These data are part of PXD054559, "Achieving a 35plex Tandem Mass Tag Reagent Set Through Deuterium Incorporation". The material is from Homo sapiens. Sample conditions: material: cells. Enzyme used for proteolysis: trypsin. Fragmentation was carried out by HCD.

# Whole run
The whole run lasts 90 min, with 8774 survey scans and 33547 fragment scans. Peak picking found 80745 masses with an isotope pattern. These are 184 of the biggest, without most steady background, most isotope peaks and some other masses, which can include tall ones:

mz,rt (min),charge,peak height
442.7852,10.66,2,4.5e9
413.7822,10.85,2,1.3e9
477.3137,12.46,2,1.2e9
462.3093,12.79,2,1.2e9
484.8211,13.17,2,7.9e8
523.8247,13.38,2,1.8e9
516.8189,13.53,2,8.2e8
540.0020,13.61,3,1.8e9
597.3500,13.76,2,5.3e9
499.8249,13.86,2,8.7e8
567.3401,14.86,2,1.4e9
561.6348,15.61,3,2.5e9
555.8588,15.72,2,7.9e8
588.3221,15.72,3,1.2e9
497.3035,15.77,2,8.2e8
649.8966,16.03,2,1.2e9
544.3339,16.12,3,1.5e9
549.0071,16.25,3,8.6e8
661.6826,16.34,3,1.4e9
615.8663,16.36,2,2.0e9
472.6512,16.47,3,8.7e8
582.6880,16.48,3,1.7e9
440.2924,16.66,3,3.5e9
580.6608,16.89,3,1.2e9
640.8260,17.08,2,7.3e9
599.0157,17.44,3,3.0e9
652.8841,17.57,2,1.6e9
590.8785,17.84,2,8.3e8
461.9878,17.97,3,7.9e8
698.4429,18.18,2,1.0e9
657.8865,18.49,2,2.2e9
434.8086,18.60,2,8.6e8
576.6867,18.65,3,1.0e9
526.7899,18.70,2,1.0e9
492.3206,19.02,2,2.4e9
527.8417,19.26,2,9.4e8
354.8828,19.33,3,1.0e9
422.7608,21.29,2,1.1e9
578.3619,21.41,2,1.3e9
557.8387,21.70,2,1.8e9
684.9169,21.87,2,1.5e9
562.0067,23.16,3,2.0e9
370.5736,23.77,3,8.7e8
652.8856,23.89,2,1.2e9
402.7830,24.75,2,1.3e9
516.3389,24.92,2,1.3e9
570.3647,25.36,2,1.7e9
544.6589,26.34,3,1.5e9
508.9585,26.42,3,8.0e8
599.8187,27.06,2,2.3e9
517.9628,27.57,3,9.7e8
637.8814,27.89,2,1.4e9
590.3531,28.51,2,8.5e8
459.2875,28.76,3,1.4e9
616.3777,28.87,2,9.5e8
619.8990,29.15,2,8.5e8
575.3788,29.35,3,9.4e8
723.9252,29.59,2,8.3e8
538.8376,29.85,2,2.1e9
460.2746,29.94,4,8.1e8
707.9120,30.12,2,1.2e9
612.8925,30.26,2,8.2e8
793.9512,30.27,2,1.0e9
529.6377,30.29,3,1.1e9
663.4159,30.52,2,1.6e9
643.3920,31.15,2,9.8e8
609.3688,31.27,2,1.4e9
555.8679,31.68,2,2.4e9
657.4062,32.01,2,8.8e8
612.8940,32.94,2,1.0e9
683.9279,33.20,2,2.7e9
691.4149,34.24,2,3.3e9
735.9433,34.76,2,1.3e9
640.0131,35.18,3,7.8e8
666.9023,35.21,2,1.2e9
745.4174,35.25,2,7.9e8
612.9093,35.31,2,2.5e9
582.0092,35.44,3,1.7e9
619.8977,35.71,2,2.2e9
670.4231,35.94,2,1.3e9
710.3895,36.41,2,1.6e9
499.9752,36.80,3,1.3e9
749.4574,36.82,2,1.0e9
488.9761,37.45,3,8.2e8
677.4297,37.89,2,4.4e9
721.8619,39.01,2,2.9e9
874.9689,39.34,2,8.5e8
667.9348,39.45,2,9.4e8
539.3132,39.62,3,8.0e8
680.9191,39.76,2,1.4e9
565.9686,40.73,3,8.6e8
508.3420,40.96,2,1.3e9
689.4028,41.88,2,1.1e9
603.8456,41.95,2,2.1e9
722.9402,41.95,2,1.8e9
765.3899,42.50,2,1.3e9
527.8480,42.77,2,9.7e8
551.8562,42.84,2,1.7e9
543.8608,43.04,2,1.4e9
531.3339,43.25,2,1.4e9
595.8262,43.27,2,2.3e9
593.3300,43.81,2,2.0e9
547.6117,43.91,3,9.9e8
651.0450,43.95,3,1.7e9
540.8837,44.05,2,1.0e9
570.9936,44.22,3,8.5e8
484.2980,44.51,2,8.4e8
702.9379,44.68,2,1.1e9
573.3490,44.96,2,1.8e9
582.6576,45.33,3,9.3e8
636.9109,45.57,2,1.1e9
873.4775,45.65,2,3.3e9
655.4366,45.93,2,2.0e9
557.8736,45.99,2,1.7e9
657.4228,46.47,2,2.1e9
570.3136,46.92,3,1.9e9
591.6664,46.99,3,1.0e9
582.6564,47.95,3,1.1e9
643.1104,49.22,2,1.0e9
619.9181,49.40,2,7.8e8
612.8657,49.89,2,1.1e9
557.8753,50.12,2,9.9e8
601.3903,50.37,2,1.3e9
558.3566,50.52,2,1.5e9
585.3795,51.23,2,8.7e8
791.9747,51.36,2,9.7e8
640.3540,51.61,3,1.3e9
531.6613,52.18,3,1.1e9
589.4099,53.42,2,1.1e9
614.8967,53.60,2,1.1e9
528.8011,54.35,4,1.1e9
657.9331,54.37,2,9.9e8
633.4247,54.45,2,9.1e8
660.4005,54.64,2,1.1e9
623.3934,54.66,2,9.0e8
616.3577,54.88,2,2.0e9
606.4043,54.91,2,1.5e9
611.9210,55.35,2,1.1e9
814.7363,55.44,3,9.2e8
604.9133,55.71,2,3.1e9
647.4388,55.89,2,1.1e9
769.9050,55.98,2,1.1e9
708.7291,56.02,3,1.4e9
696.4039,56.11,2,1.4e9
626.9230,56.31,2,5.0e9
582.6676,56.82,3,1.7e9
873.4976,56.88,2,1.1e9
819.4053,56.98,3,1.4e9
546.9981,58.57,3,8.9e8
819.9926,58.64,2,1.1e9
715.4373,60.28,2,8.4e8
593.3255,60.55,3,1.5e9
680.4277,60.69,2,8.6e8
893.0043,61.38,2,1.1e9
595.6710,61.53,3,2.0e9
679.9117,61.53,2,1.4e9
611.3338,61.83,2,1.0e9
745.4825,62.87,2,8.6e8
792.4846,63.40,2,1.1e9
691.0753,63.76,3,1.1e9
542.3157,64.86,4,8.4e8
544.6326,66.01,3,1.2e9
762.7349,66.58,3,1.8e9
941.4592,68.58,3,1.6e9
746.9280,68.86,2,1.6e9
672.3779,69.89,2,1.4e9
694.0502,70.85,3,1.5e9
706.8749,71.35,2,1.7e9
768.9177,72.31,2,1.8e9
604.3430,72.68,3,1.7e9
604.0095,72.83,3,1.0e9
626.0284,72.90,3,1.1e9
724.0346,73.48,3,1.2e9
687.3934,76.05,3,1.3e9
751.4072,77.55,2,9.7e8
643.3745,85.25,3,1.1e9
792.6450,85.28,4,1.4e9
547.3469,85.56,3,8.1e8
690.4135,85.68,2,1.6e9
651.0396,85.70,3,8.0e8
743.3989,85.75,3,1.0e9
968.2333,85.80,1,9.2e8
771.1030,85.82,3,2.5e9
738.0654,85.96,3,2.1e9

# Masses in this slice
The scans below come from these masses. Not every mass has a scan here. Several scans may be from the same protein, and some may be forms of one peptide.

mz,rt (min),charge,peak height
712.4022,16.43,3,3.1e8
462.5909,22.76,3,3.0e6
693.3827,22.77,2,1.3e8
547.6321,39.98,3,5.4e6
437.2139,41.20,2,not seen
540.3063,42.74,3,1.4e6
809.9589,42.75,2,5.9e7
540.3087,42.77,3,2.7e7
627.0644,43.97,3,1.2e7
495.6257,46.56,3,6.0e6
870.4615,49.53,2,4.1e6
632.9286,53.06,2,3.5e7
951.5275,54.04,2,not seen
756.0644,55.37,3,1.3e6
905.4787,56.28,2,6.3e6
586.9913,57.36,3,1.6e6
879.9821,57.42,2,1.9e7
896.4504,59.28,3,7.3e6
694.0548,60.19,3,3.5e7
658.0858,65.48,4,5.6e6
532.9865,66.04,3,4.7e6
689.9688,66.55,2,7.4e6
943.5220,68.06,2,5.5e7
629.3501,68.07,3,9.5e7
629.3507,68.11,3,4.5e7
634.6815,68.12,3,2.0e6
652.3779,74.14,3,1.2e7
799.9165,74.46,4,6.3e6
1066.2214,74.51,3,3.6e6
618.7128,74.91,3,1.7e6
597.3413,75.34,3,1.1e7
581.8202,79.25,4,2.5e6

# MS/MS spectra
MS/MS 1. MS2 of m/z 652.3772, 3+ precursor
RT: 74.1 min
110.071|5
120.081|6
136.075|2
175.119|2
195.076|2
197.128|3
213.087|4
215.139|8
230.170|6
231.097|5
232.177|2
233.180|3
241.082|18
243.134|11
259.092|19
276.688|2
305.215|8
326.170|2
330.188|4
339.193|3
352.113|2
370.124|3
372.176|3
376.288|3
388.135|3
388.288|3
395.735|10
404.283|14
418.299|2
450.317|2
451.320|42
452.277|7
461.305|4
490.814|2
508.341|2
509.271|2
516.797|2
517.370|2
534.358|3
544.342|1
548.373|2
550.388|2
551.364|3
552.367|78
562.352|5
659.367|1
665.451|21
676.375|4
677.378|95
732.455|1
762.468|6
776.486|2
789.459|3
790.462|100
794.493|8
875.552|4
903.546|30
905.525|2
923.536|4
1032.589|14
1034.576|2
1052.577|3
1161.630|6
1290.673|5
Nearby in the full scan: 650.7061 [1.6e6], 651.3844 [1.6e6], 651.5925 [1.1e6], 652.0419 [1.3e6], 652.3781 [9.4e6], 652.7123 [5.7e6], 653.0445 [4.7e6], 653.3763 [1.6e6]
Fragment ions: [(197.13, "int(IT-H2O)"), (215.14, "int(IT)"), (231.10, "int(EE-CO)"), (241.08, "int(EE-H2O)"), (243.13, "int(LE)"), (259.09, "int(EE)"), (276.69, "y2 2+"), (305.22, "whole tag"), (370.12, "int(EEE-H2O)"), (372.18, "int(LEE)"), (376.29, "a1"), (388.14, "int(EEE)"), (404.28, "b1"), (451.32, "y1"), (461.31, "b2"), (534.36, "a3"), (544.34, "b3-H2O"), (552.37, "y2"), (562.35, "b3"), (659.37, "b4-H2O"), (665.45, "y3"), (677.38, "b4"), (762.47, "a5"), (776.49, "y4-H2O"), (790.46, "b5"), (794.49, "y4"), (875.55, "a6"), (903.55, "b6"), (905.53, "y5-H2O"), (923.54, "y5"), (1032.59, "b7"), (1034.58, "y6-H2O"), (1052.58, "y6"), (1161.63, "b8"), (1290.67, "b9")]
Call: [TMTpro]-VGTDLLEEEITK[TMTpro] (very strong)

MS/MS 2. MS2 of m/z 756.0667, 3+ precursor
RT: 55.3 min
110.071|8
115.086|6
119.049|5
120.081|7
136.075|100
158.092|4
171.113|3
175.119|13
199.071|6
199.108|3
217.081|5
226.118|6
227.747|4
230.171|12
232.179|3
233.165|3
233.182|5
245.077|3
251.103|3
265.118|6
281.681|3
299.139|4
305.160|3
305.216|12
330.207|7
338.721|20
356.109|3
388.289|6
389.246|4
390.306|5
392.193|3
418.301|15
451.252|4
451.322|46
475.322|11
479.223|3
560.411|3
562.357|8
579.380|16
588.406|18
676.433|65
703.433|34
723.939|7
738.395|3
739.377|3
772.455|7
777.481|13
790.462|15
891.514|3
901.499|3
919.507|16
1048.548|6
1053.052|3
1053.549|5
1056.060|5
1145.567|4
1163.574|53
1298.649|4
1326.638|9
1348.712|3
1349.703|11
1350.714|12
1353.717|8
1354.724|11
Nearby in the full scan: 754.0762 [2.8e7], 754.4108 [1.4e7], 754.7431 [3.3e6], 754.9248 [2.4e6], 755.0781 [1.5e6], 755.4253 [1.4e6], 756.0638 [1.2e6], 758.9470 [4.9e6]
Fragment ions: [(136.08, "imm Y"), (171.11, "int(GL)"), (199.07, "int(SE-H2O)"), (199.11, "int(TP)"), (217.08, "int(SE)"), (226.12, "int(PQ)"), (245.08, "int(ED)"), (265.12, "int(YT)"), (281.68, "y2-NH3 2+"), (305.22, "whole tag"), (330.21, "y3-NH3 2+"), (338.72, "y3 2+"), (389.25, "y4 2+"), (390.31, "a1"), (418.30, "b1"), (451.32, "y1"), (475.32, "b2"), (560.41, "a3"), (562.36, "y2-NH3"), (579.38, "y2"), (588.41, "b3"), (676.43, "y3"), (703.43, "b4"), (772.46, "b5-H2O"), (777.48, "y4"), (790.46, "b5"), (891.51, "a6"), (901.50, "b6-H2O"), (919.51, "b6"), (1048.55, "b7"), (1145.57, "b8-H2O"), (1163.57, "b8"), (1298.65, "a9"), (1326.64, "b9")]
Call: [TMTpro]-LGLDSEEDYYTPQK[TMTpro] (very strong)

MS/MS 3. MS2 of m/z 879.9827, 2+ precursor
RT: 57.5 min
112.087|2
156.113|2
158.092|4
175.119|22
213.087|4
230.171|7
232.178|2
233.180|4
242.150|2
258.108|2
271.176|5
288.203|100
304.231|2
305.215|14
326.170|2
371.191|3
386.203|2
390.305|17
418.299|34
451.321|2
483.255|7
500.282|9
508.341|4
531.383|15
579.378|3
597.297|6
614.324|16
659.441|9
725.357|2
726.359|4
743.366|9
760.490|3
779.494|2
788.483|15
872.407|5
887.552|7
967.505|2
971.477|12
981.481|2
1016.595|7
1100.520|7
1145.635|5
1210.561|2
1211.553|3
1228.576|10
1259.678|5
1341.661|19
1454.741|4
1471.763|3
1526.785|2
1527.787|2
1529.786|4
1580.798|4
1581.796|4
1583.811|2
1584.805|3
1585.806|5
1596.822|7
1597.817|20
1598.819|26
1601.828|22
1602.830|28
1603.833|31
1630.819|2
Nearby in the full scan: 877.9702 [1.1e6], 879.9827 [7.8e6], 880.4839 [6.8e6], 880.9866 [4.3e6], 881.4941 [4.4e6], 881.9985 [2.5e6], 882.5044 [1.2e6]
Fragment ions: [(112.09, "imm R-NH3"), (158.09, "y1-NH3"), (175.12, "y1"), (213.09, "int(PD)"), (242.15, "int(IQ)"), (258.11, "int(QE)"), (271.18, "y2-NH3"), (288.20, "y2"), (305.22, "whole tag"), (326.17, "int(PDL)"), (371.19, "int(IQE)"), (386.20, "y3-NH3"), (390.31, "a1"), (418.30, "b1"), (483.26, "y4-NH3"), (500.28, "y4"), (531.38, "b2"), (597.30, "y5-NH3"), (614.32, "y5"), (659.44, "b3"), (725.36, "y6-H2O"), (743.37, "y6"), (760.49, "a4"), (788.48, "b4"), (872.41, "y7"), (887.55, "b5"), (971.48, "y8"), (1016.60, "b6"), (1100.52, "y9"), (1145.64, "b7"), (1210.56, "y10-H2O"), (1211.55, "y10-NH3"), (1228.58, "y10"), (1259.68, "b8"), (1341.66, "y11"), (1454.74, "b10-NH3"), (1471.76, "b10")]
Call: [TMTpro]-IIQEVEENPDLR (very strong)

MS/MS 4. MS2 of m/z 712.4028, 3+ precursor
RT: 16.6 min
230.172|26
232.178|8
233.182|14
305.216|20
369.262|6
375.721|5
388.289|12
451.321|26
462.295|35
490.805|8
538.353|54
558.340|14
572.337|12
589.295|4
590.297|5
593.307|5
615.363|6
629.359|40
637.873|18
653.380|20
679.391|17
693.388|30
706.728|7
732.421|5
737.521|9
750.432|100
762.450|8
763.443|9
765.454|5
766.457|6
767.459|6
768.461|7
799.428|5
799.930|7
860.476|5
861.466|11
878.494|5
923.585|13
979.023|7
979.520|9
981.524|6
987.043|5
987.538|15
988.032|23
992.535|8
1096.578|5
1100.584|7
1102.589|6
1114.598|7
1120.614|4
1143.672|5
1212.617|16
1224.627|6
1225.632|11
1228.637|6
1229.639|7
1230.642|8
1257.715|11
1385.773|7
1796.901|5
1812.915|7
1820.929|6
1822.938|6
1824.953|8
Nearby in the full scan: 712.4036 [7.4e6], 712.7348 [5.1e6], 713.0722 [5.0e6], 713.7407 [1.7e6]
Fragment ions: [(305.22, "whole tag"), (369.26, "b1 2+"), (375.72, "y4 2+"), (451.32, "y1"), (462.30, "b3 2+"), (490.81, "b4 2+"), (538.35, "y2"), (572.34, "b5 2+"), (629.36, "b6 2+"), (653.38, "y3"), (693.39, "b7 2+"), (706.73, "prec-NH3 3+"), (732.42, "y4-H2O"), (737.52, "b1"), (750.43, "y4"), (799.43, "b9 2+"), (799.93, "b9 2+ isotope"), (860.48, "y5-H2O"), (861.47, "y5-NH3"), (878.49, "y5"), (923.59, "b3"), (992.54, "y6"), (1143.67, "b5"), (1212.62, "y8"), (1257.72, "b6"), (1385.77, "b7")]
Call: [TMTpro]-K[TMTpro]ADGYNQPDSK[TMTpro] (very strong)

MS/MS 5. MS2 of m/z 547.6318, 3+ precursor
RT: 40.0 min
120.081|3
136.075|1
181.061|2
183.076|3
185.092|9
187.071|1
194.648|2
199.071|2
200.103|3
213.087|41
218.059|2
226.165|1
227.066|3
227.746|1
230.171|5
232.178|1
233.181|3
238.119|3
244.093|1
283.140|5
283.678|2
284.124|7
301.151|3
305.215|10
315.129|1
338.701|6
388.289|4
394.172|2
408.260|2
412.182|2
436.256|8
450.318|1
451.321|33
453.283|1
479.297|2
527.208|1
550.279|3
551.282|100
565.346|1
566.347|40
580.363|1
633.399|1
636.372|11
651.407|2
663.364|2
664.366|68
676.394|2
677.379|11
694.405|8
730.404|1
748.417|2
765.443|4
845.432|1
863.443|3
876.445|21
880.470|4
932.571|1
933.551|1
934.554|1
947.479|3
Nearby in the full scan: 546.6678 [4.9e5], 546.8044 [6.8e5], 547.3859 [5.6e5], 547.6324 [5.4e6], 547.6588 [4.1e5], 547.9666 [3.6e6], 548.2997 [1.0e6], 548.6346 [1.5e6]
Fragment ions: [(185.09, "int(PD-CO)"), (187.07, "int(DA)"), (200.10, "int(AQ)"), (213.09, "int(PD)"), (226.17, "y1 2+"), (244.09, "int(QD)"), (283.68, "y2 2+"), (284.12, "int(PDA)"), (305.22, "whole tag"), (315.13, "int(DAQ)"), (338.70, "y3-H2O 2+"), (408.26, "a1"), (412.18, "int(PDAQ)"), (436.26, "b1"), (451.32, "y1"), (527.21, "int(PDAQD)"), (551.28, "b2"), (566.35, "y2"), (636.37, "a3"), (664.37, "b3"), (676.39, "y3-H2O"), (677.38, "y3-NH3"), (694.41, "y3"), (748.42, "y4-NH3"), (765.44, "y4"), (863.44, "y5-NH3"), (876.45, "b5"), (880.47, "y5"), (947.48, "b6")]
Call: [TMTpro]-MDLPDAQDK[TMTpro] (very strong)

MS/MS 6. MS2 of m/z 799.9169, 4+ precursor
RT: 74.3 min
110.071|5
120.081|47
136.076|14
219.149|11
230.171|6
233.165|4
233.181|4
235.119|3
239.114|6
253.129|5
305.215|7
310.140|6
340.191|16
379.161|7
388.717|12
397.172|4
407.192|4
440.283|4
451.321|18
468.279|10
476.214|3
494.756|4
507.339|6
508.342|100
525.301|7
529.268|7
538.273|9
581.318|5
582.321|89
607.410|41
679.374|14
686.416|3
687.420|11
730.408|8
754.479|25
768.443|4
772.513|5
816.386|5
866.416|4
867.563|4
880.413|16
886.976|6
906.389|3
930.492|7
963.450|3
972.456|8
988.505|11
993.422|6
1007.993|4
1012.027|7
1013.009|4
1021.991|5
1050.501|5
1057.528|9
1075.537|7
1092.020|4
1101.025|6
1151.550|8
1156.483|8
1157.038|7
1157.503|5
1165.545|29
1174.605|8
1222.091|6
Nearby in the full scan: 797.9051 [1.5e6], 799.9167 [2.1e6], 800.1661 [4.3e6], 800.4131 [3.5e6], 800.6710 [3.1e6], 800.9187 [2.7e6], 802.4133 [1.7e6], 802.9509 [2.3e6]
Fragment ions: [(120.08, "imm F"), (136.08, "imm Y"), (305.22, "whole tag"), (310.14, "int(PPD)"), (397.17, "int(PPDS)"), (407.19, "int(PPPD)"), (440.28, "a1"), (451.32, "y1"), (468.28, "b1"), (508.34, "y2"), (525.30, "b2"), (582.32, "b3"), (607.41, "y3"), (679.37, "b4"), (730.41, "y11 2+"), (754.48, "y4"), (867.56, "y5"), (886.98, "y14 2+"), (930.49, "y15 2+"), (988.51, "b7"), (1012.03, "y16 2+"), (1057.53, "b8-H2O"), (1075.54, "b8"), (1174.61, "b9")]
Call: [TMTpro]-YGGPPPDSVYSGQQPSVGTEIFVGK[TMTpro] + a sodium ion in place of a proton (+21.982 Da) (site open) (strong)

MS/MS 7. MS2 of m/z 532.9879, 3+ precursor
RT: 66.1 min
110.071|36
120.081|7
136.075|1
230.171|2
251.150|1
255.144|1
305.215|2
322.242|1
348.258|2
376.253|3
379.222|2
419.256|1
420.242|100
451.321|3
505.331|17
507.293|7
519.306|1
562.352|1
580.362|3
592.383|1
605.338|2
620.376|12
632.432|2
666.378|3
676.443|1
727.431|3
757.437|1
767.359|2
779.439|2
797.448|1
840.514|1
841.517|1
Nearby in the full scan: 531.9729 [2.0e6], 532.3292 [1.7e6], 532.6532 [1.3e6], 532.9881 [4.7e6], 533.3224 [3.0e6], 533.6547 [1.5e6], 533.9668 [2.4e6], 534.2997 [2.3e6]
Fragment ions: [(110.07, "imm H"), (120.08, "imm F"), (305.22, "whole tag"), (348.26, "a1"), (376.25, "b1"), (379.22, "b4 2+"), (451.32, "y1"), (507.29, "b2"), (562.35, "y2-H2O"), (580.36, "y2"), (592.38, "a3"), (620.38, "b3"), (727.43, "y3"), (757.44, "b4"), (840.51, "y4")]
Call: [TMTpro]-AMLHLFEK[TMTpro] (very strong)

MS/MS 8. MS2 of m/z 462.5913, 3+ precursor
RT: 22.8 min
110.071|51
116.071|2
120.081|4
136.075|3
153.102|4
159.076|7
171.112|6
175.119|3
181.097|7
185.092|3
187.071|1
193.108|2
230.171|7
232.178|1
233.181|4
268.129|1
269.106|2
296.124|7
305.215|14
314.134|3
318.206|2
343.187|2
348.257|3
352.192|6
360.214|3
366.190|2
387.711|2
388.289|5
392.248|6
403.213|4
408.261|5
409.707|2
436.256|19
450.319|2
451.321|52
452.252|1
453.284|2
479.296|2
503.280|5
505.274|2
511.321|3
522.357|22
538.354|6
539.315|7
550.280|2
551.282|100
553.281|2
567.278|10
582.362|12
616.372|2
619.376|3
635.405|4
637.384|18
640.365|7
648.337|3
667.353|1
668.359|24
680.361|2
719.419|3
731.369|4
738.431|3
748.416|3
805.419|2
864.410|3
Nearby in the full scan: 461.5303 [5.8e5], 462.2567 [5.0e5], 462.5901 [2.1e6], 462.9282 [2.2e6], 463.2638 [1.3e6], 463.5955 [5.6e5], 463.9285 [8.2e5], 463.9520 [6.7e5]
Fragment ions: [(159.08, "int(DA-CO)"), (187.07, "int(DA)"), (296.12, "int(DPT-H2O)"), (305.22, "whole tag"), (314.13, "int(DPT)"), (408.26, "a1"), (436.26, "b1"), (451.32, "y1"), (522.36, "y2"), (551.28, "b2"), (619.38, "y3-H2O"), (637.38, "y3"), (648.34, "b3"), (731.37, "b4-H2O"), (738.43, "y4"), (864.41, "b5")]
Call: [TMTpro]-MDPTDAK[TMTpro] (very strong)

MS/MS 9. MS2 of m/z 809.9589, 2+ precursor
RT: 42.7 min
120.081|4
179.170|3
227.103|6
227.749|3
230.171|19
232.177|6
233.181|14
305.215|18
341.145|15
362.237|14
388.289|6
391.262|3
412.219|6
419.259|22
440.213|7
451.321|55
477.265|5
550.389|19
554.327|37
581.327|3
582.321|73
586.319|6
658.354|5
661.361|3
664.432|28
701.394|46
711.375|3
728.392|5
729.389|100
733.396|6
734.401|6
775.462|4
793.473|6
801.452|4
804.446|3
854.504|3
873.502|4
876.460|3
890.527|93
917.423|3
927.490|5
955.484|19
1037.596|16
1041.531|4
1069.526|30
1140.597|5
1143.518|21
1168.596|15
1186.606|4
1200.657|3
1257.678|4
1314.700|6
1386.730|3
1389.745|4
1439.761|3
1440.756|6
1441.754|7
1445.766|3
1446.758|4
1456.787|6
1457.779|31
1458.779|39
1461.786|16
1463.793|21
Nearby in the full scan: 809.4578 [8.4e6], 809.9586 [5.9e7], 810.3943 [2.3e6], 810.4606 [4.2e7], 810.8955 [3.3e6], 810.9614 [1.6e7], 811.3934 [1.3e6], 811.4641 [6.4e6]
Fragment ions: [(120.08, "imm F"), (227.10, "int(PE)"), (305.22, "whole tag"), (341.15, "int(PEN)"), (362.24, "b1"), (391.26, "a2"), (419.26, "b2"), (440.21, "int(PENV)"), (451.32, "y1"), (550.39, "y2"), (554.33, "a3"), (582.32, "b3"), (664.43, "y3"), (701.39, "a4"), (711.38, "b4-H2O"), (729.39, "b4"), (775.46, "y4-H2O"), (793.47, "y4"), (801.45, "prec-NH3 2+"), (873.50, "y5-NH3"), (890.53, "y5"), (927.49, "a6"), (955.48, "b6"), (1037.60, "y6"), (1041.53, "a7"), (1069.53, "b7"), (1140.60, "a8"), (1168.60, "b8"), (1200.66, "y7"), (1257.68, "y8")]
Call: [TMTpro]-GGYFPENVK[TMTpro] (very strong)

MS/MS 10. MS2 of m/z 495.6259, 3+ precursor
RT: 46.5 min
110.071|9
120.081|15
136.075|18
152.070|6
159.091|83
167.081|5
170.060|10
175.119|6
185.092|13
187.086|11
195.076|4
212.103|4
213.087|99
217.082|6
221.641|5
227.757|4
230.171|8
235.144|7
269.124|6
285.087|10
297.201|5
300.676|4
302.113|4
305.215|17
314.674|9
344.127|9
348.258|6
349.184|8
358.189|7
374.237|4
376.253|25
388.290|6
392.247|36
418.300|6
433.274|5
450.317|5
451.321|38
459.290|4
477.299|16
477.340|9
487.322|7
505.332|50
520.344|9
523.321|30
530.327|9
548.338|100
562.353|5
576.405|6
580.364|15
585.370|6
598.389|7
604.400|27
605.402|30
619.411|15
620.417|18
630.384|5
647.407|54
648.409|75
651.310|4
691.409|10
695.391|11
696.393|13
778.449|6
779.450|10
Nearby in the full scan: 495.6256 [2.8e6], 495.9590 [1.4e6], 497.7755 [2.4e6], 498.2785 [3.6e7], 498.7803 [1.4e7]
Fragment ions: nothing assigned
Call: not identified

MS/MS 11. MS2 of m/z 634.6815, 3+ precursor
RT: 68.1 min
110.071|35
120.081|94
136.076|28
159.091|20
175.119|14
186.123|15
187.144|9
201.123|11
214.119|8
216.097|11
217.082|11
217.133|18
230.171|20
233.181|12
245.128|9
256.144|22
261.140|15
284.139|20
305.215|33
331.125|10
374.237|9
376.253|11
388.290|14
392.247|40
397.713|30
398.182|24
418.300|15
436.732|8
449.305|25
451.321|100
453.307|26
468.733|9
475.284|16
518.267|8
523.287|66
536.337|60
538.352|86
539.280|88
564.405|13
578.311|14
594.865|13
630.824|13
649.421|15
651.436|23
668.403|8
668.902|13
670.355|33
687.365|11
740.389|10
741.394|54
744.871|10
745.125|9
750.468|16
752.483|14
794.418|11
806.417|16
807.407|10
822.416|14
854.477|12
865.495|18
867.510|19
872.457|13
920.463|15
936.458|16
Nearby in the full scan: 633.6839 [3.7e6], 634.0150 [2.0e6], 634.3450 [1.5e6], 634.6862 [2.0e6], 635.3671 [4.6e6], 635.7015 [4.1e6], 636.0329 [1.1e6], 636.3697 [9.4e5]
Fragment ions: [(159.09, "imm W"), (305.22, "whole tag"), (392.25, "b1"), (398.18, "int(PWN)"), (451.32, "y1"), (475.28, "y6-NH3 2+"), (538.35, "y2"), (539.28, "b2"), (651.44, "y3"), (752.48, "y4"), (794.42, "a4"), (822.42, "b4"), (867.51, "y5"), (872.46, "b5-CH4SO"), (936.46, "b5")]
Call: [TMTpro]-SM[Oxidation]PWNVDTLSK[TMTpro] (very strong)

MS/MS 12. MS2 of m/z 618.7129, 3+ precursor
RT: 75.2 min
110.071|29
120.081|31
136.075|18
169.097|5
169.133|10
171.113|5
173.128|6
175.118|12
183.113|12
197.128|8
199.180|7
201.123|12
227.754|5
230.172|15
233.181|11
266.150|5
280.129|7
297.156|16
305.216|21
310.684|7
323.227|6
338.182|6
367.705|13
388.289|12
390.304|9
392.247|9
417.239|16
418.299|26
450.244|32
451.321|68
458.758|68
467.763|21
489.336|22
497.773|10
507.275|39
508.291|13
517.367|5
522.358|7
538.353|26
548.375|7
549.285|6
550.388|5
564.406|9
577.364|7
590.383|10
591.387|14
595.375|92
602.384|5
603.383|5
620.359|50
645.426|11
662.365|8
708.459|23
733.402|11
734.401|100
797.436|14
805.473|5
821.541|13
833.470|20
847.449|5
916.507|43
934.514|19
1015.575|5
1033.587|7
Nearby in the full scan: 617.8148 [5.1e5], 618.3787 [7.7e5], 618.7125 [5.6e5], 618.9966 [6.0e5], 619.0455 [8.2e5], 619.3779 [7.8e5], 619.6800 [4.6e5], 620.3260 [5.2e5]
Fragment ions: [(171.11, "int(IG)"), (173.13, "int(VT-CO)"), (183.11, "int(VT-H2O)"), (201.12, "int(VT)"), (305.22, "whole tag"), (392.25, "b1"), (451.32, "y1"), (507.28, "b2"), (538.35, "y2"), (577.36, "y3-H2O"), (595.38, "y3"), (620.36, "b3"), (708.46, "y4"), (734.40, "b4"), (805.47, "a5"), (821.54, "y5"), (833.47, "b5"), (916.51, "b6-H2O"), (934.51, "b6"), (1015.58, "b7-H2O"), (1033.59, "b7")]
Call: [TMTpro]-SDINVTVLIGSK[TMTpro] (very strong)

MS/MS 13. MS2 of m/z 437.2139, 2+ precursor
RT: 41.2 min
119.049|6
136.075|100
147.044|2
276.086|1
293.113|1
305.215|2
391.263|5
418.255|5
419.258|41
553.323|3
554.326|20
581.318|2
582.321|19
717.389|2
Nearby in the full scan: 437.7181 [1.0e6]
Fragment ions: nothing assigned
Call: unassigned

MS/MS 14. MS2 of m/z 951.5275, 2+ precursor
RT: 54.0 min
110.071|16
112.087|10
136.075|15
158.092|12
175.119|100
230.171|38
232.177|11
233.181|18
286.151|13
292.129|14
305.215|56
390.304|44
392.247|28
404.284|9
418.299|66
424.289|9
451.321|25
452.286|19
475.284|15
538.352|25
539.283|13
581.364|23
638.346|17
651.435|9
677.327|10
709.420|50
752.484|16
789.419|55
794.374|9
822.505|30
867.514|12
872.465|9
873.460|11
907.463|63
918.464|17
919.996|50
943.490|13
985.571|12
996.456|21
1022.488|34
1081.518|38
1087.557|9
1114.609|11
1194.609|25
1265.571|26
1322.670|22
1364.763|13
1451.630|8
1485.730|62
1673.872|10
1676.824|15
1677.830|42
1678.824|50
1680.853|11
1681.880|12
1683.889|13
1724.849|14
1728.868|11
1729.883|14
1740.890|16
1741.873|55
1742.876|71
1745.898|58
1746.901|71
The same neutral mass as scan 11, in a different charge state, but 14 min earlier. Recurring here: that scan's b1, b2, y1, y2, y3, y4 and y5.
Fragment ions: [(305.22, "whole tag"), (392.25, "b1"), (451.32, "y1"), (475.28, "y6-NH3 2+"), (538.35, "y2"), (539.28, "b2"), (651.44, "y3"), (752.48, "y4"), (867.51, "y5"), (872.47, "b5-CH4SO")]
Call: [TMTpro]-SM[Oxidation]PWNVDTLSK[TMTpro] (strong)

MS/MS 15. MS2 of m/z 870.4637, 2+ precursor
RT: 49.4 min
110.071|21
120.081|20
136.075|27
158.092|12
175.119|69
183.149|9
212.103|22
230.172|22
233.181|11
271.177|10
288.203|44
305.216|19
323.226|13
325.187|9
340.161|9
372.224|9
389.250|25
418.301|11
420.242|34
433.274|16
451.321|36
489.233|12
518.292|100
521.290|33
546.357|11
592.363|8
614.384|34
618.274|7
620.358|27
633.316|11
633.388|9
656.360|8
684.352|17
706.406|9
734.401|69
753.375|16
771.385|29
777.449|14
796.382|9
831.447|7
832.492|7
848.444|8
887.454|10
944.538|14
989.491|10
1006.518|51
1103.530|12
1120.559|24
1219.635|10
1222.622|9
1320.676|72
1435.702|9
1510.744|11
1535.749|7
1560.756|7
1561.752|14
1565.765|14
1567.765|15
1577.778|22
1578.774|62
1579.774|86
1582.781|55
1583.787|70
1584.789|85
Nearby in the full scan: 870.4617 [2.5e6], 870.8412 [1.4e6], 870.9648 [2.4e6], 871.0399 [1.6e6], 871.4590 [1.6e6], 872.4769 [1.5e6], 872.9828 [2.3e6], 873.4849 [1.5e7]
Fragment ions: nothing assigned
Call: unidentified

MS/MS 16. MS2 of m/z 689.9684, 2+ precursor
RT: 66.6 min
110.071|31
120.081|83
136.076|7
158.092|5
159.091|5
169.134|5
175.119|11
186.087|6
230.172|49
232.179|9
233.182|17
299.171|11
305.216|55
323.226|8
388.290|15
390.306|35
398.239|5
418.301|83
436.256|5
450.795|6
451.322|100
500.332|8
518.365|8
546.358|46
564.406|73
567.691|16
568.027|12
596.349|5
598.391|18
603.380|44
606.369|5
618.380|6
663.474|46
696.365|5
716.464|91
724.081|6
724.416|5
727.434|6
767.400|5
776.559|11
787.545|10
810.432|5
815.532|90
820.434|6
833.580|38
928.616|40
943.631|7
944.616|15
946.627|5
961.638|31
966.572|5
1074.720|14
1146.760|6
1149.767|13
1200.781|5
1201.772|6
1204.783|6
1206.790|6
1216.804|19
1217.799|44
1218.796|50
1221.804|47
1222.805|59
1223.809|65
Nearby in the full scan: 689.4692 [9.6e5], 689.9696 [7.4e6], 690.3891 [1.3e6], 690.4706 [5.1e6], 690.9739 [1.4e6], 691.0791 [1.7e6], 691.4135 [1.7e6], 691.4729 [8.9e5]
Fragment ions: [(158.09, "int(QG-CO)"), (186.09, "int(QG)"), (299.17, "int(QGL)"), (305.22, "whole tag"), (390.31, "a1"), (398.24, "int(QGLV)"), (418.30, "b1"), (451.32, "y1"), (518.37, "a2"), (546.36, "b2"), (564.41, "y2"), (603.38, "b3"), (663.47, "y3"), (716.46, "b4"), (776.56, "y4"), (815.53, "b5"), (833.58, "y5"), (928.62, "b6"), (944.62, "y6-NH3"), (961.64, "y6")]
Call: [TMTpro]-LQGLVLK[TMTpro] (very strong)

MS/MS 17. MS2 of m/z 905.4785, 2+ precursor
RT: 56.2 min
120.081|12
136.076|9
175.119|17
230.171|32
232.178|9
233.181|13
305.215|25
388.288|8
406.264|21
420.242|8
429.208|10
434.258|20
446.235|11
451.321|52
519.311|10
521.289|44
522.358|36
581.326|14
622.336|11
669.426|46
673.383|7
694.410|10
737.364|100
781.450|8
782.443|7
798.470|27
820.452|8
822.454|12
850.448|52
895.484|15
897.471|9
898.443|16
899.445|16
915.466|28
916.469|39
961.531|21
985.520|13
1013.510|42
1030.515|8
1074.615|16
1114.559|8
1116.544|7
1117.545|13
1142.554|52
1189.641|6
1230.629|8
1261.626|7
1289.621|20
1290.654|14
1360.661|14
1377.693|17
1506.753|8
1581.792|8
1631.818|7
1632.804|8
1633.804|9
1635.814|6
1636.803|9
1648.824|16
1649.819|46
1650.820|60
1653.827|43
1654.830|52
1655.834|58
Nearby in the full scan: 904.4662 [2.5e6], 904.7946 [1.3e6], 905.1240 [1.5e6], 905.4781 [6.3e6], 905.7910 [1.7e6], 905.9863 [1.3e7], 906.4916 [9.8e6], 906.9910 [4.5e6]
Fragment ions: [(120.08, "imm F"), (175.12, "y1"), (305.22, "whole tag"), (406.26, "a1"), (429.21, "y4-NH3"), (434.26, "b1"), (446.24, "y4"), (581.33, "b2"), (694.41, "b3"), (895.48, "b5"), (898.44, "y9-NH3"), (899.45, "y9-NH3 isotope"), (915.47, "y9"), (1116.54, "y11")]
Call: [TMTpro]-EFLSNPPAGFPSSR (very strong)

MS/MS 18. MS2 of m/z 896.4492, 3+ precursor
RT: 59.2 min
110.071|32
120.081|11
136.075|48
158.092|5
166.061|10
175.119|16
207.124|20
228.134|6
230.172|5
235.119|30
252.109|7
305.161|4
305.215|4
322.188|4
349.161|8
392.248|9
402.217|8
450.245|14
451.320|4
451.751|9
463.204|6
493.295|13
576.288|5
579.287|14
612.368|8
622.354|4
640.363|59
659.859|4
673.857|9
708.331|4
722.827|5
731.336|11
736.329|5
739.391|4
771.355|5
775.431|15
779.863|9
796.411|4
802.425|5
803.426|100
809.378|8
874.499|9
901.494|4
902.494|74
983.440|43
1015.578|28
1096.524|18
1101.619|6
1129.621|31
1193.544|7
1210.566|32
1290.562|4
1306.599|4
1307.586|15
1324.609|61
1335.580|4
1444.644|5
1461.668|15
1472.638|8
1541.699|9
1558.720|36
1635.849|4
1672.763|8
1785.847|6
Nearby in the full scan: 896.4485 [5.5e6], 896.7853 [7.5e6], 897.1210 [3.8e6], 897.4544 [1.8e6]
Fragment ions: [(110.07, "imm H"), (120.08, "imm F"), (136.08, "imm Y"), (158.09, "y1-NH3"), (175.12, "y1"), (207.12, "int(PH-CO)"), (228.13, "int(LN)"), (235.12, "int(PH)"), (252.11, "int(HN)"), (305.16, "y2-NH3"), (305.22, "whole tag"), (322.19, "y2"), (349.16, "int(NPH)"), (392.25, "b1"), (450.25, "y3"), (463.20, "int(NPHN)"), (493.30, "b2"), (576.29, "int(PHNNL)"), (579.29, "y4"), (612.37, "a3"), (622.35, "b3-H2O"), (640.36, "b3"), (673.86, "b9-NH3 2+"), (708.33, "y5"), (722.83, "y12-NH3 2+"), (731.34, "y12 2+"), (739.39, "b10 2+"), (771.36, "y13-NH3 2+"), (775.43, "a4"), (779.86, "y13 2+"), (796.41, "b11 2+"), (803.43, "b4"), (809.38, "y6"), (874.50, "a5"), (902.49, "b5"), (983.44, "y8"), (1015.58, "b6"), (1096.52, "y9"), (1101.62, "a7"), (1129.62, "b7"), (1193.54, "y10-NH3"), (1210.57, "y10"), (1306.60, "y11-H2O"), (1307.59, "y11-NH3"), (1324.61, "y11"), (1444.64, "y12-NH3"), (1461.67, "y12"), (1541.70, "y13-NH3"), (1558.72, "y13"), (1672.76, "y14"), (1785.85, "y15")]
Call: [TMTpro]-STFYVLNPHNNLSSTEEQFR (very strong)

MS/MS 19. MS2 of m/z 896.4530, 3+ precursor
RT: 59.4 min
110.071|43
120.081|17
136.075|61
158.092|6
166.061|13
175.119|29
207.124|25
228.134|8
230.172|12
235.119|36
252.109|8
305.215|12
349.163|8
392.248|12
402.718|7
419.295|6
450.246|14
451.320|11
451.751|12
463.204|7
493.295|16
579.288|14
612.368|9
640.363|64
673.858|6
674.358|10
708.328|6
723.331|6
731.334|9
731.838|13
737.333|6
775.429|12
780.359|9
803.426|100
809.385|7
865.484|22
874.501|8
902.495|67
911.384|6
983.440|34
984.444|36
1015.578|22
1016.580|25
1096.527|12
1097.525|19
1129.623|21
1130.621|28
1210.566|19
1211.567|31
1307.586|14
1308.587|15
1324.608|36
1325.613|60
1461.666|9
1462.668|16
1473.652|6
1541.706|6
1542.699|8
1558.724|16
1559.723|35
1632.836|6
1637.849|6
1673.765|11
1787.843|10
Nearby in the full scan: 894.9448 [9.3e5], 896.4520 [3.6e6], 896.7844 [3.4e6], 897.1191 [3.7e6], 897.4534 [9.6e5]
The same precursor as scan 18 and at about the same time. Shared peaks include scan 18's y6, y8, y9, y10, y11, y12, y12 2+ and y13.
Fragment ions: [(110.07, "imm H"), (120.08, "imm F"), (136.08, "imm Y"), (158.09, "y1-NH3"), (175.12, "y1"), (207.12, "int(PH-CO)"), (228.13, "int(LN)"), (235.12, "int(PH)"), (252.11, "int(HN)"), (305.22, "whole tag"), (349.16, "int(NPH)"), (392.25, "b1"), (450.25, "y3"), (463.20, "int(NPHN)"), (493.30, "b2"), (579.29, "y4"), (612.37, "a3"), (640.36, "b3"), (673.86, "b9-NH3 2+"), (674.36, "b9-NH3 2+ isotope"), (708.33, "y5"), (731.33, "y12 2+"), (731.84, "y12 2+ isotope"), (775.43, "a4"), (803.43, "b4"), (809.39, "y6"), (874.50, "a5"), (902.50, "b5"), (983.44, "y8"), (984.44, "y8 isotope"), (1015.58, "b6"), (1016.58, "b6 isotope"), (1096.53, "y9"), (1129.62, "b7"), (1130.62, "b7 isotope"), (1210.57, "y10"), (1307.59, "y11-NH3"), (1308.59, "y11-NH3 isotope"), (1324.61, "y11"), (1461.67, "y12"), (1541.71, "y13-NH3"), (1542.70, "y13-NH3 isotope"), (1558.72, "y13")]
Call: [TMTpro]-STFYVLNPHNNLSSTEEQFR (very strong)

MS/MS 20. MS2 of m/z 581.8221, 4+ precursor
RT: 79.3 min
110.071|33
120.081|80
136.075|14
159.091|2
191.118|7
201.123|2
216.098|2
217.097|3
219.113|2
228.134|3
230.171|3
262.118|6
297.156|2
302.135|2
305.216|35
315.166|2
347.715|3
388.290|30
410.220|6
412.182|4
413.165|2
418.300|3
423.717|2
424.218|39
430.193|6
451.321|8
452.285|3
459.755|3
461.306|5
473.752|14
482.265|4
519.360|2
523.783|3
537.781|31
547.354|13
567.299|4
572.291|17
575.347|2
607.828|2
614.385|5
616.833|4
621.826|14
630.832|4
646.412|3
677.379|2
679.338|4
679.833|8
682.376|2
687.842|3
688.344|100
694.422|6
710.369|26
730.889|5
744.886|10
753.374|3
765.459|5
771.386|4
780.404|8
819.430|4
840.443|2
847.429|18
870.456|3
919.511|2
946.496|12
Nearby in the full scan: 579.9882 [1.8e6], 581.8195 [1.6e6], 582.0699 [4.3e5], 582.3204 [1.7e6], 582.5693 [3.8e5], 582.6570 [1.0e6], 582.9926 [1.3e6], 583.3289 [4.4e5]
Fragment ions: nothing assigned
Call: unassigned

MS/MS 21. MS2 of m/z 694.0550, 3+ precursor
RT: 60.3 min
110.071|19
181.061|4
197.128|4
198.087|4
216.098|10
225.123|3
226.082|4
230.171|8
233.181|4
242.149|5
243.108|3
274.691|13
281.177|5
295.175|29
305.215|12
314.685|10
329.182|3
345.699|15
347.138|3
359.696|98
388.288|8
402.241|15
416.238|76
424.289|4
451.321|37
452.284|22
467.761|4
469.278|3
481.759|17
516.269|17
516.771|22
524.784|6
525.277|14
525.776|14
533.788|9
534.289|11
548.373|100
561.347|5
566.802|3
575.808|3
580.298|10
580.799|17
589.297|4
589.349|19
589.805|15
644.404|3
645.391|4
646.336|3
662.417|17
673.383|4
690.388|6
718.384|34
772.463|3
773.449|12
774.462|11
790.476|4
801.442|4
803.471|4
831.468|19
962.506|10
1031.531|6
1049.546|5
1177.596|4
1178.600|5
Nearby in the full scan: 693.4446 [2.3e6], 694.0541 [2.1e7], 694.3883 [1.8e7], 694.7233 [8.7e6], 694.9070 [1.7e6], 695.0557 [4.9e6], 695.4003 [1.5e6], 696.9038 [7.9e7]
Fragment ions: [(110.07, "imm H"), (198.09, "int(SQ-H2O)"), (216.10, "int(SQ)"), (242.15, "int(QL)"), (243.11, "int(QN)"), (274.69, "y2 2+"), (295.18, "b2 2+"), (305.22, "whole tag"), (329.18, "int(SQL)"), (347.14, "int(MSQ)"), (359.70, "b3 2+"), (416.24, "b4 2+"), (424.29, "a1"), (451.32, "y1"), (452.28, "b1"), (481.76, "b5 2+"), (516.27, "b6-H2O 2+"), (516.77, "b6-H2O 2+ isotope"), (525.28, "b6 2+"), (525.78, "b6 2+ isotope"), (548.37, "y2"), (561.35, "a2"), (580.30, "b7-H2O 2+"), (589.35, "b2"), (644.40, "y3-H2O"), (645.39, "y3-NH3"), (662.42, "y3"), (673.38, "y9-NH3 2+"), (690.39, "a3"), (718.38, "b3"), (772.46, "y4-H2O"), (773.45, "y4-NH3"), (790.48, "y4"), (803.47, "a4"), (831.47, "b4"), (962.51, "b5"), (1031.53, "b6-H2O"), (1049.55, "b6"), (1177.60, "b7"), (1178.60, "b7 isotope")]
Call: [TMTpro]-FHELMSQLQNPK[TMTpro] (very strong)

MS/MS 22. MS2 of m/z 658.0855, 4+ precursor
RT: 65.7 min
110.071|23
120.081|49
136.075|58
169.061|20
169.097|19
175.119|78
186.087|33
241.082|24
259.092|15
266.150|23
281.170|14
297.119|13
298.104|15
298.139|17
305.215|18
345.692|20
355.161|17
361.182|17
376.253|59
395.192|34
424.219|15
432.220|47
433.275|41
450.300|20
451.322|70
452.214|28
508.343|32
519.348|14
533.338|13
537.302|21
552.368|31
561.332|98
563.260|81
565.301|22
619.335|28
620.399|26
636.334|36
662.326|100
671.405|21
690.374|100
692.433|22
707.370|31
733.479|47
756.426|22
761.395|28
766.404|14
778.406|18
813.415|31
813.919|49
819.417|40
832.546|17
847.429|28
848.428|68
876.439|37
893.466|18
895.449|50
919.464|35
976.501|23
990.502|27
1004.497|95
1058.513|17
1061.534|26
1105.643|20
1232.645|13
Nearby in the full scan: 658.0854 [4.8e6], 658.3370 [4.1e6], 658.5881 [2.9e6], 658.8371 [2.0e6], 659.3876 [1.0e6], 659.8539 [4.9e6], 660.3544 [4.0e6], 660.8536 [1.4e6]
Fragment ions: [(169.10, "int(PA)"), (175.12, "y1"), (186.09, "int(GQ)"), (241.08, "int(EE-H2O)"), (259.09, "int(EE)"), (266.15, "int(PPA)"), (298.14, "int(PAE)"), (305.22, "whole tag"), (355.16, "int(PAEG)"), (361.18, "y3"), (376.25, "b1"), (395.19, "int(PPAE)"), (432.22, "y4"), (433.28, "b2"), (452.21, "int(PPAEG)"), (533.34, "a3"), (561.33, "b3"), (563.26, "y5"), (565.30, "int(PPAEGL)"), (662.33, "y6"), (690.37, "b4"), (761.40, "y7"), (813.42, "y17 2+"), (813.92, "y17 2+ isotope"), (819.42, "b5"), (848.43, "y8"), (876.44, "b6"), (919.46, "y9"), (976.50, "a7"), (990.50, "y10"), (1004.50, "b7"), (1061.53, "y11")]
Call: [TMTpro]-AGQEEGQPPAEGLAAASVVMAADR (very strong)

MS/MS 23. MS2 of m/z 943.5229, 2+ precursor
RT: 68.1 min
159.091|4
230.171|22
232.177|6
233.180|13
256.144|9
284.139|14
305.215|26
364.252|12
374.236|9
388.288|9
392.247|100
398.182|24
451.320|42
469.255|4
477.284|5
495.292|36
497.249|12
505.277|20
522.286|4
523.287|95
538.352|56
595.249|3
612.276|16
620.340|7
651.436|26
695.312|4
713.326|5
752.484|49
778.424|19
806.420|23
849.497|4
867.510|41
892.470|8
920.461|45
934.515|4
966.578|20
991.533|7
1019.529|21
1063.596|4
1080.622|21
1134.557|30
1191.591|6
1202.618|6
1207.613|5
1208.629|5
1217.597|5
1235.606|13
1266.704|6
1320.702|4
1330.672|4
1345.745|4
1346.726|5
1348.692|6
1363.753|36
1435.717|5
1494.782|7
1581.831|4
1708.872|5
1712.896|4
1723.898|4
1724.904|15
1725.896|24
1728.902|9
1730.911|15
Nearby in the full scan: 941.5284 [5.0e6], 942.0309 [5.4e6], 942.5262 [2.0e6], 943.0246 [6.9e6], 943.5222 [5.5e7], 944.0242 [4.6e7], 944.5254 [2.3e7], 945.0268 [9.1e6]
Against scan 11, the neutral mass is about 15.99 Da lighter. The peaks in common include that scan's b1, y1, y2, y3, y4 and y5. Moved by the same mass: scan 11's b2 to 523.29, b4 to 806.42, b5 to 920.46.
Fragment ions: [(159.09, "imm W"), (256.14, "int(PW-CO)"), (284.14, "int(PW)"), (305.22, "whole tag"), (364.25, "a1"), (392.25, "b1"), (398.18, "int(PWN)"), (451.32, "y1"), (495.29, "a2"), (497.25, "int(PWNV)"), (505.28, "b2-H2O"), (523.29, "b2"), (538.35, "y2"), (612.28, "int(PWNVD)"), (620.34, "b3"), (651.44, "y3"), (713.33, "int(PWNVDT)"), (752.48, "y4"), (778.42, "a4"), (806.42, "b4"), (849.50, "y5-H2O"), (867.51, "y5"), (892.47, "a5"), (920.46, "b5"), (934.52, "prec-H2O 2+"), (966.58, "y6"), (991.53, "a6"), (1019.53, "b6"), (1063.60, "y7-NH3"), (1080.62, "y7"), (1134.56, "b7"), (1207.61, "a8"), (1217.60, "b8-H2O"), (1235.61, "b8"), (1266.70, "y8"), (1320.70, "a9"), (1330.67, "b9-H2O"), (1345.75, "y9-H2O"), (1346.73, "y9-NH3"), (1348.69, "b9"), (1363.75, "y9"), (1435.72, "b10"), (1494.78, "y10")]
Call: [TMTpro]-SMPWNVDTLSK[TMTpro] (very strong)

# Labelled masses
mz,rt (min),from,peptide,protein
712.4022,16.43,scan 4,[TMTpro]-K[TMTpro]ADGYNQPDSK[TMTpro],SYNCRIP (or a close relative)
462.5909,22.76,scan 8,[TMTpro]-MDPTDAK[TMTpro],CDC37
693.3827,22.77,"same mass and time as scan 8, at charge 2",[TMTpro]-MDPTDAK[TMTpro],CDC37
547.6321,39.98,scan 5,[TMTpro]-MDLPDAQDK[TMTpro],GTPBP10
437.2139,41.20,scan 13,unknown,-
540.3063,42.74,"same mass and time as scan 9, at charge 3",[TMTpro]-GGYFPENVK[TMTpro],FLII
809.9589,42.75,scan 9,[TMTpro]-GGYFPENVK[TMTpro],FLII
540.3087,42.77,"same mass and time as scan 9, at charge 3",[TMTpro]-GGYFPENVK[TMTpro],FLII
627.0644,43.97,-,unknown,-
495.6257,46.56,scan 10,unknown,-
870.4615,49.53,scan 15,unknown,-
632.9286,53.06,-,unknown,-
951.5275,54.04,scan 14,[TMTpro]-SM[Oxidation]PWNVDTLSK[TMTpro],CDC37
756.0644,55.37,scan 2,[TMTpro]-LGLDSEEDYYTPQK[TMTpro],NEK9
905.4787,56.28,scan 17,[TMTpro]-EFLSNPPAGFPSSR,ESPL1
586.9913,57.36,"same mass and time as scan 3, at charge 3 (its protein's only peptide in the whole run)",[TMTpro]-IIQEVEENPDLR,CENPB (rests on one peptide)
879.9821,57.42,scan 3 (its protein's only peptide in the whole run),[TMTpro]-IIQEVEENPDLR,CENPB (rests on one peptide)
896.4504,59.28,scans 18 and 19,[TMTpro]-STFYVLNPHNNLSSTEEQFR,ESPL1
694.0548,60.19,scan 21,[TMTpro]-FHELMSQLQNPK[TMTpro],GTPBP10
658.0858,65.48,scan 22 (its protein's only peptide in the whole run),[TMTpro]-AGQEEGQPPAEGLAAASVVMAADR,TSPYL1 (rests on one peptide)
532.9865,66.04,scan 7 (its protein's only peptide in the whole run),[TMTpro]-AMLHLFEK[TMTpro],FANCC (rests on one peptide)
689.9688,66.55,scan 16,[TMTpro]-LQGLVLK[TMTpro],NEK9
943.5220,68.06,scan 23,[TMTpro]-SMPWNVDTLSK[TMTpro],CDC37
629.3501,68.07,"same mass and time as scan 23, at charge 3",[TMTpro]-SMPWNVDTLSK[TMTpro],CDC37
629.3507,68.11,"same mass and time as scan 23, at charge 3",[TMTpro]-SMPWNVDTLSK[TMTpro],CDC37
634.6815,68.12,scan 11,[TMTpro]-SM[Oxidation]PWNVDTLSK[TMTpro],CDC37
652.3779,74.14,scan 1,[TMTpro]-VGTDLLEEEITK[TMTpro],EEF1D
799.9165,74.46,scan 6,[TMTpro]-YGGPPPDSVYSGQQPSVGTEIFVGK[TMTpro] with a sodium ion in place of a proton (+21.982 Da); the site is not settled,SYNCRIP
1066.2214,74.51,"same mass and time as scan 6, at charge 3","[TMTpro]-YGGPPPDSVYSGQQPSVGTEIFVGK[TMTpro] and a sodium ion in place of a proton (+21.982 Da), position not fixed by the fragments",SYNCRIP
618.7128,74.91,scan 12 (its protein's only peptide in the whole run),[TMTpro]-SDINVTVLIGSK[TMTpro],RINT1 (rests on one peptide)
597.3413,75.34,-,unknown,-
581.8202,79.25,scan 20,unknown,-

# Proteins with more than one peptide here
- Scans 2 and 16: 2 peptides of Serine/threonine-protein kinase Nek9 (NEK9, Q8TD19). These scans cover residues 512-525 and 902-908 of its 979 residues.
- Scans 4 and 6: 2 peptides of Heterogeneous nuclear ribonucleoprotein Q (SYNCRIP, O60506). These scans cover residues 144-168 and 566-576 of its 623 residues. 1 of the peptides could also come from a close relative.
- Scans 5 and 21: 2 peptides of GTP-binding protein 10 (GTPBP10, A4D1E9). These scans cover residues 280-300 of its 387 residues.
- Scans 8, 11, 14 and 23: 2 peptides of Hsp90 co-chaperone Cdc37 (CDC37, Q16543). These scans cover residues 111-121 and 324-330 of its 378 residues.
- Scans 17, 18 and 19: 2 peptides of Separin (ESPL1, Q14674). These scans cover residues 28-41 and 1947-1966 of its 2120 residues.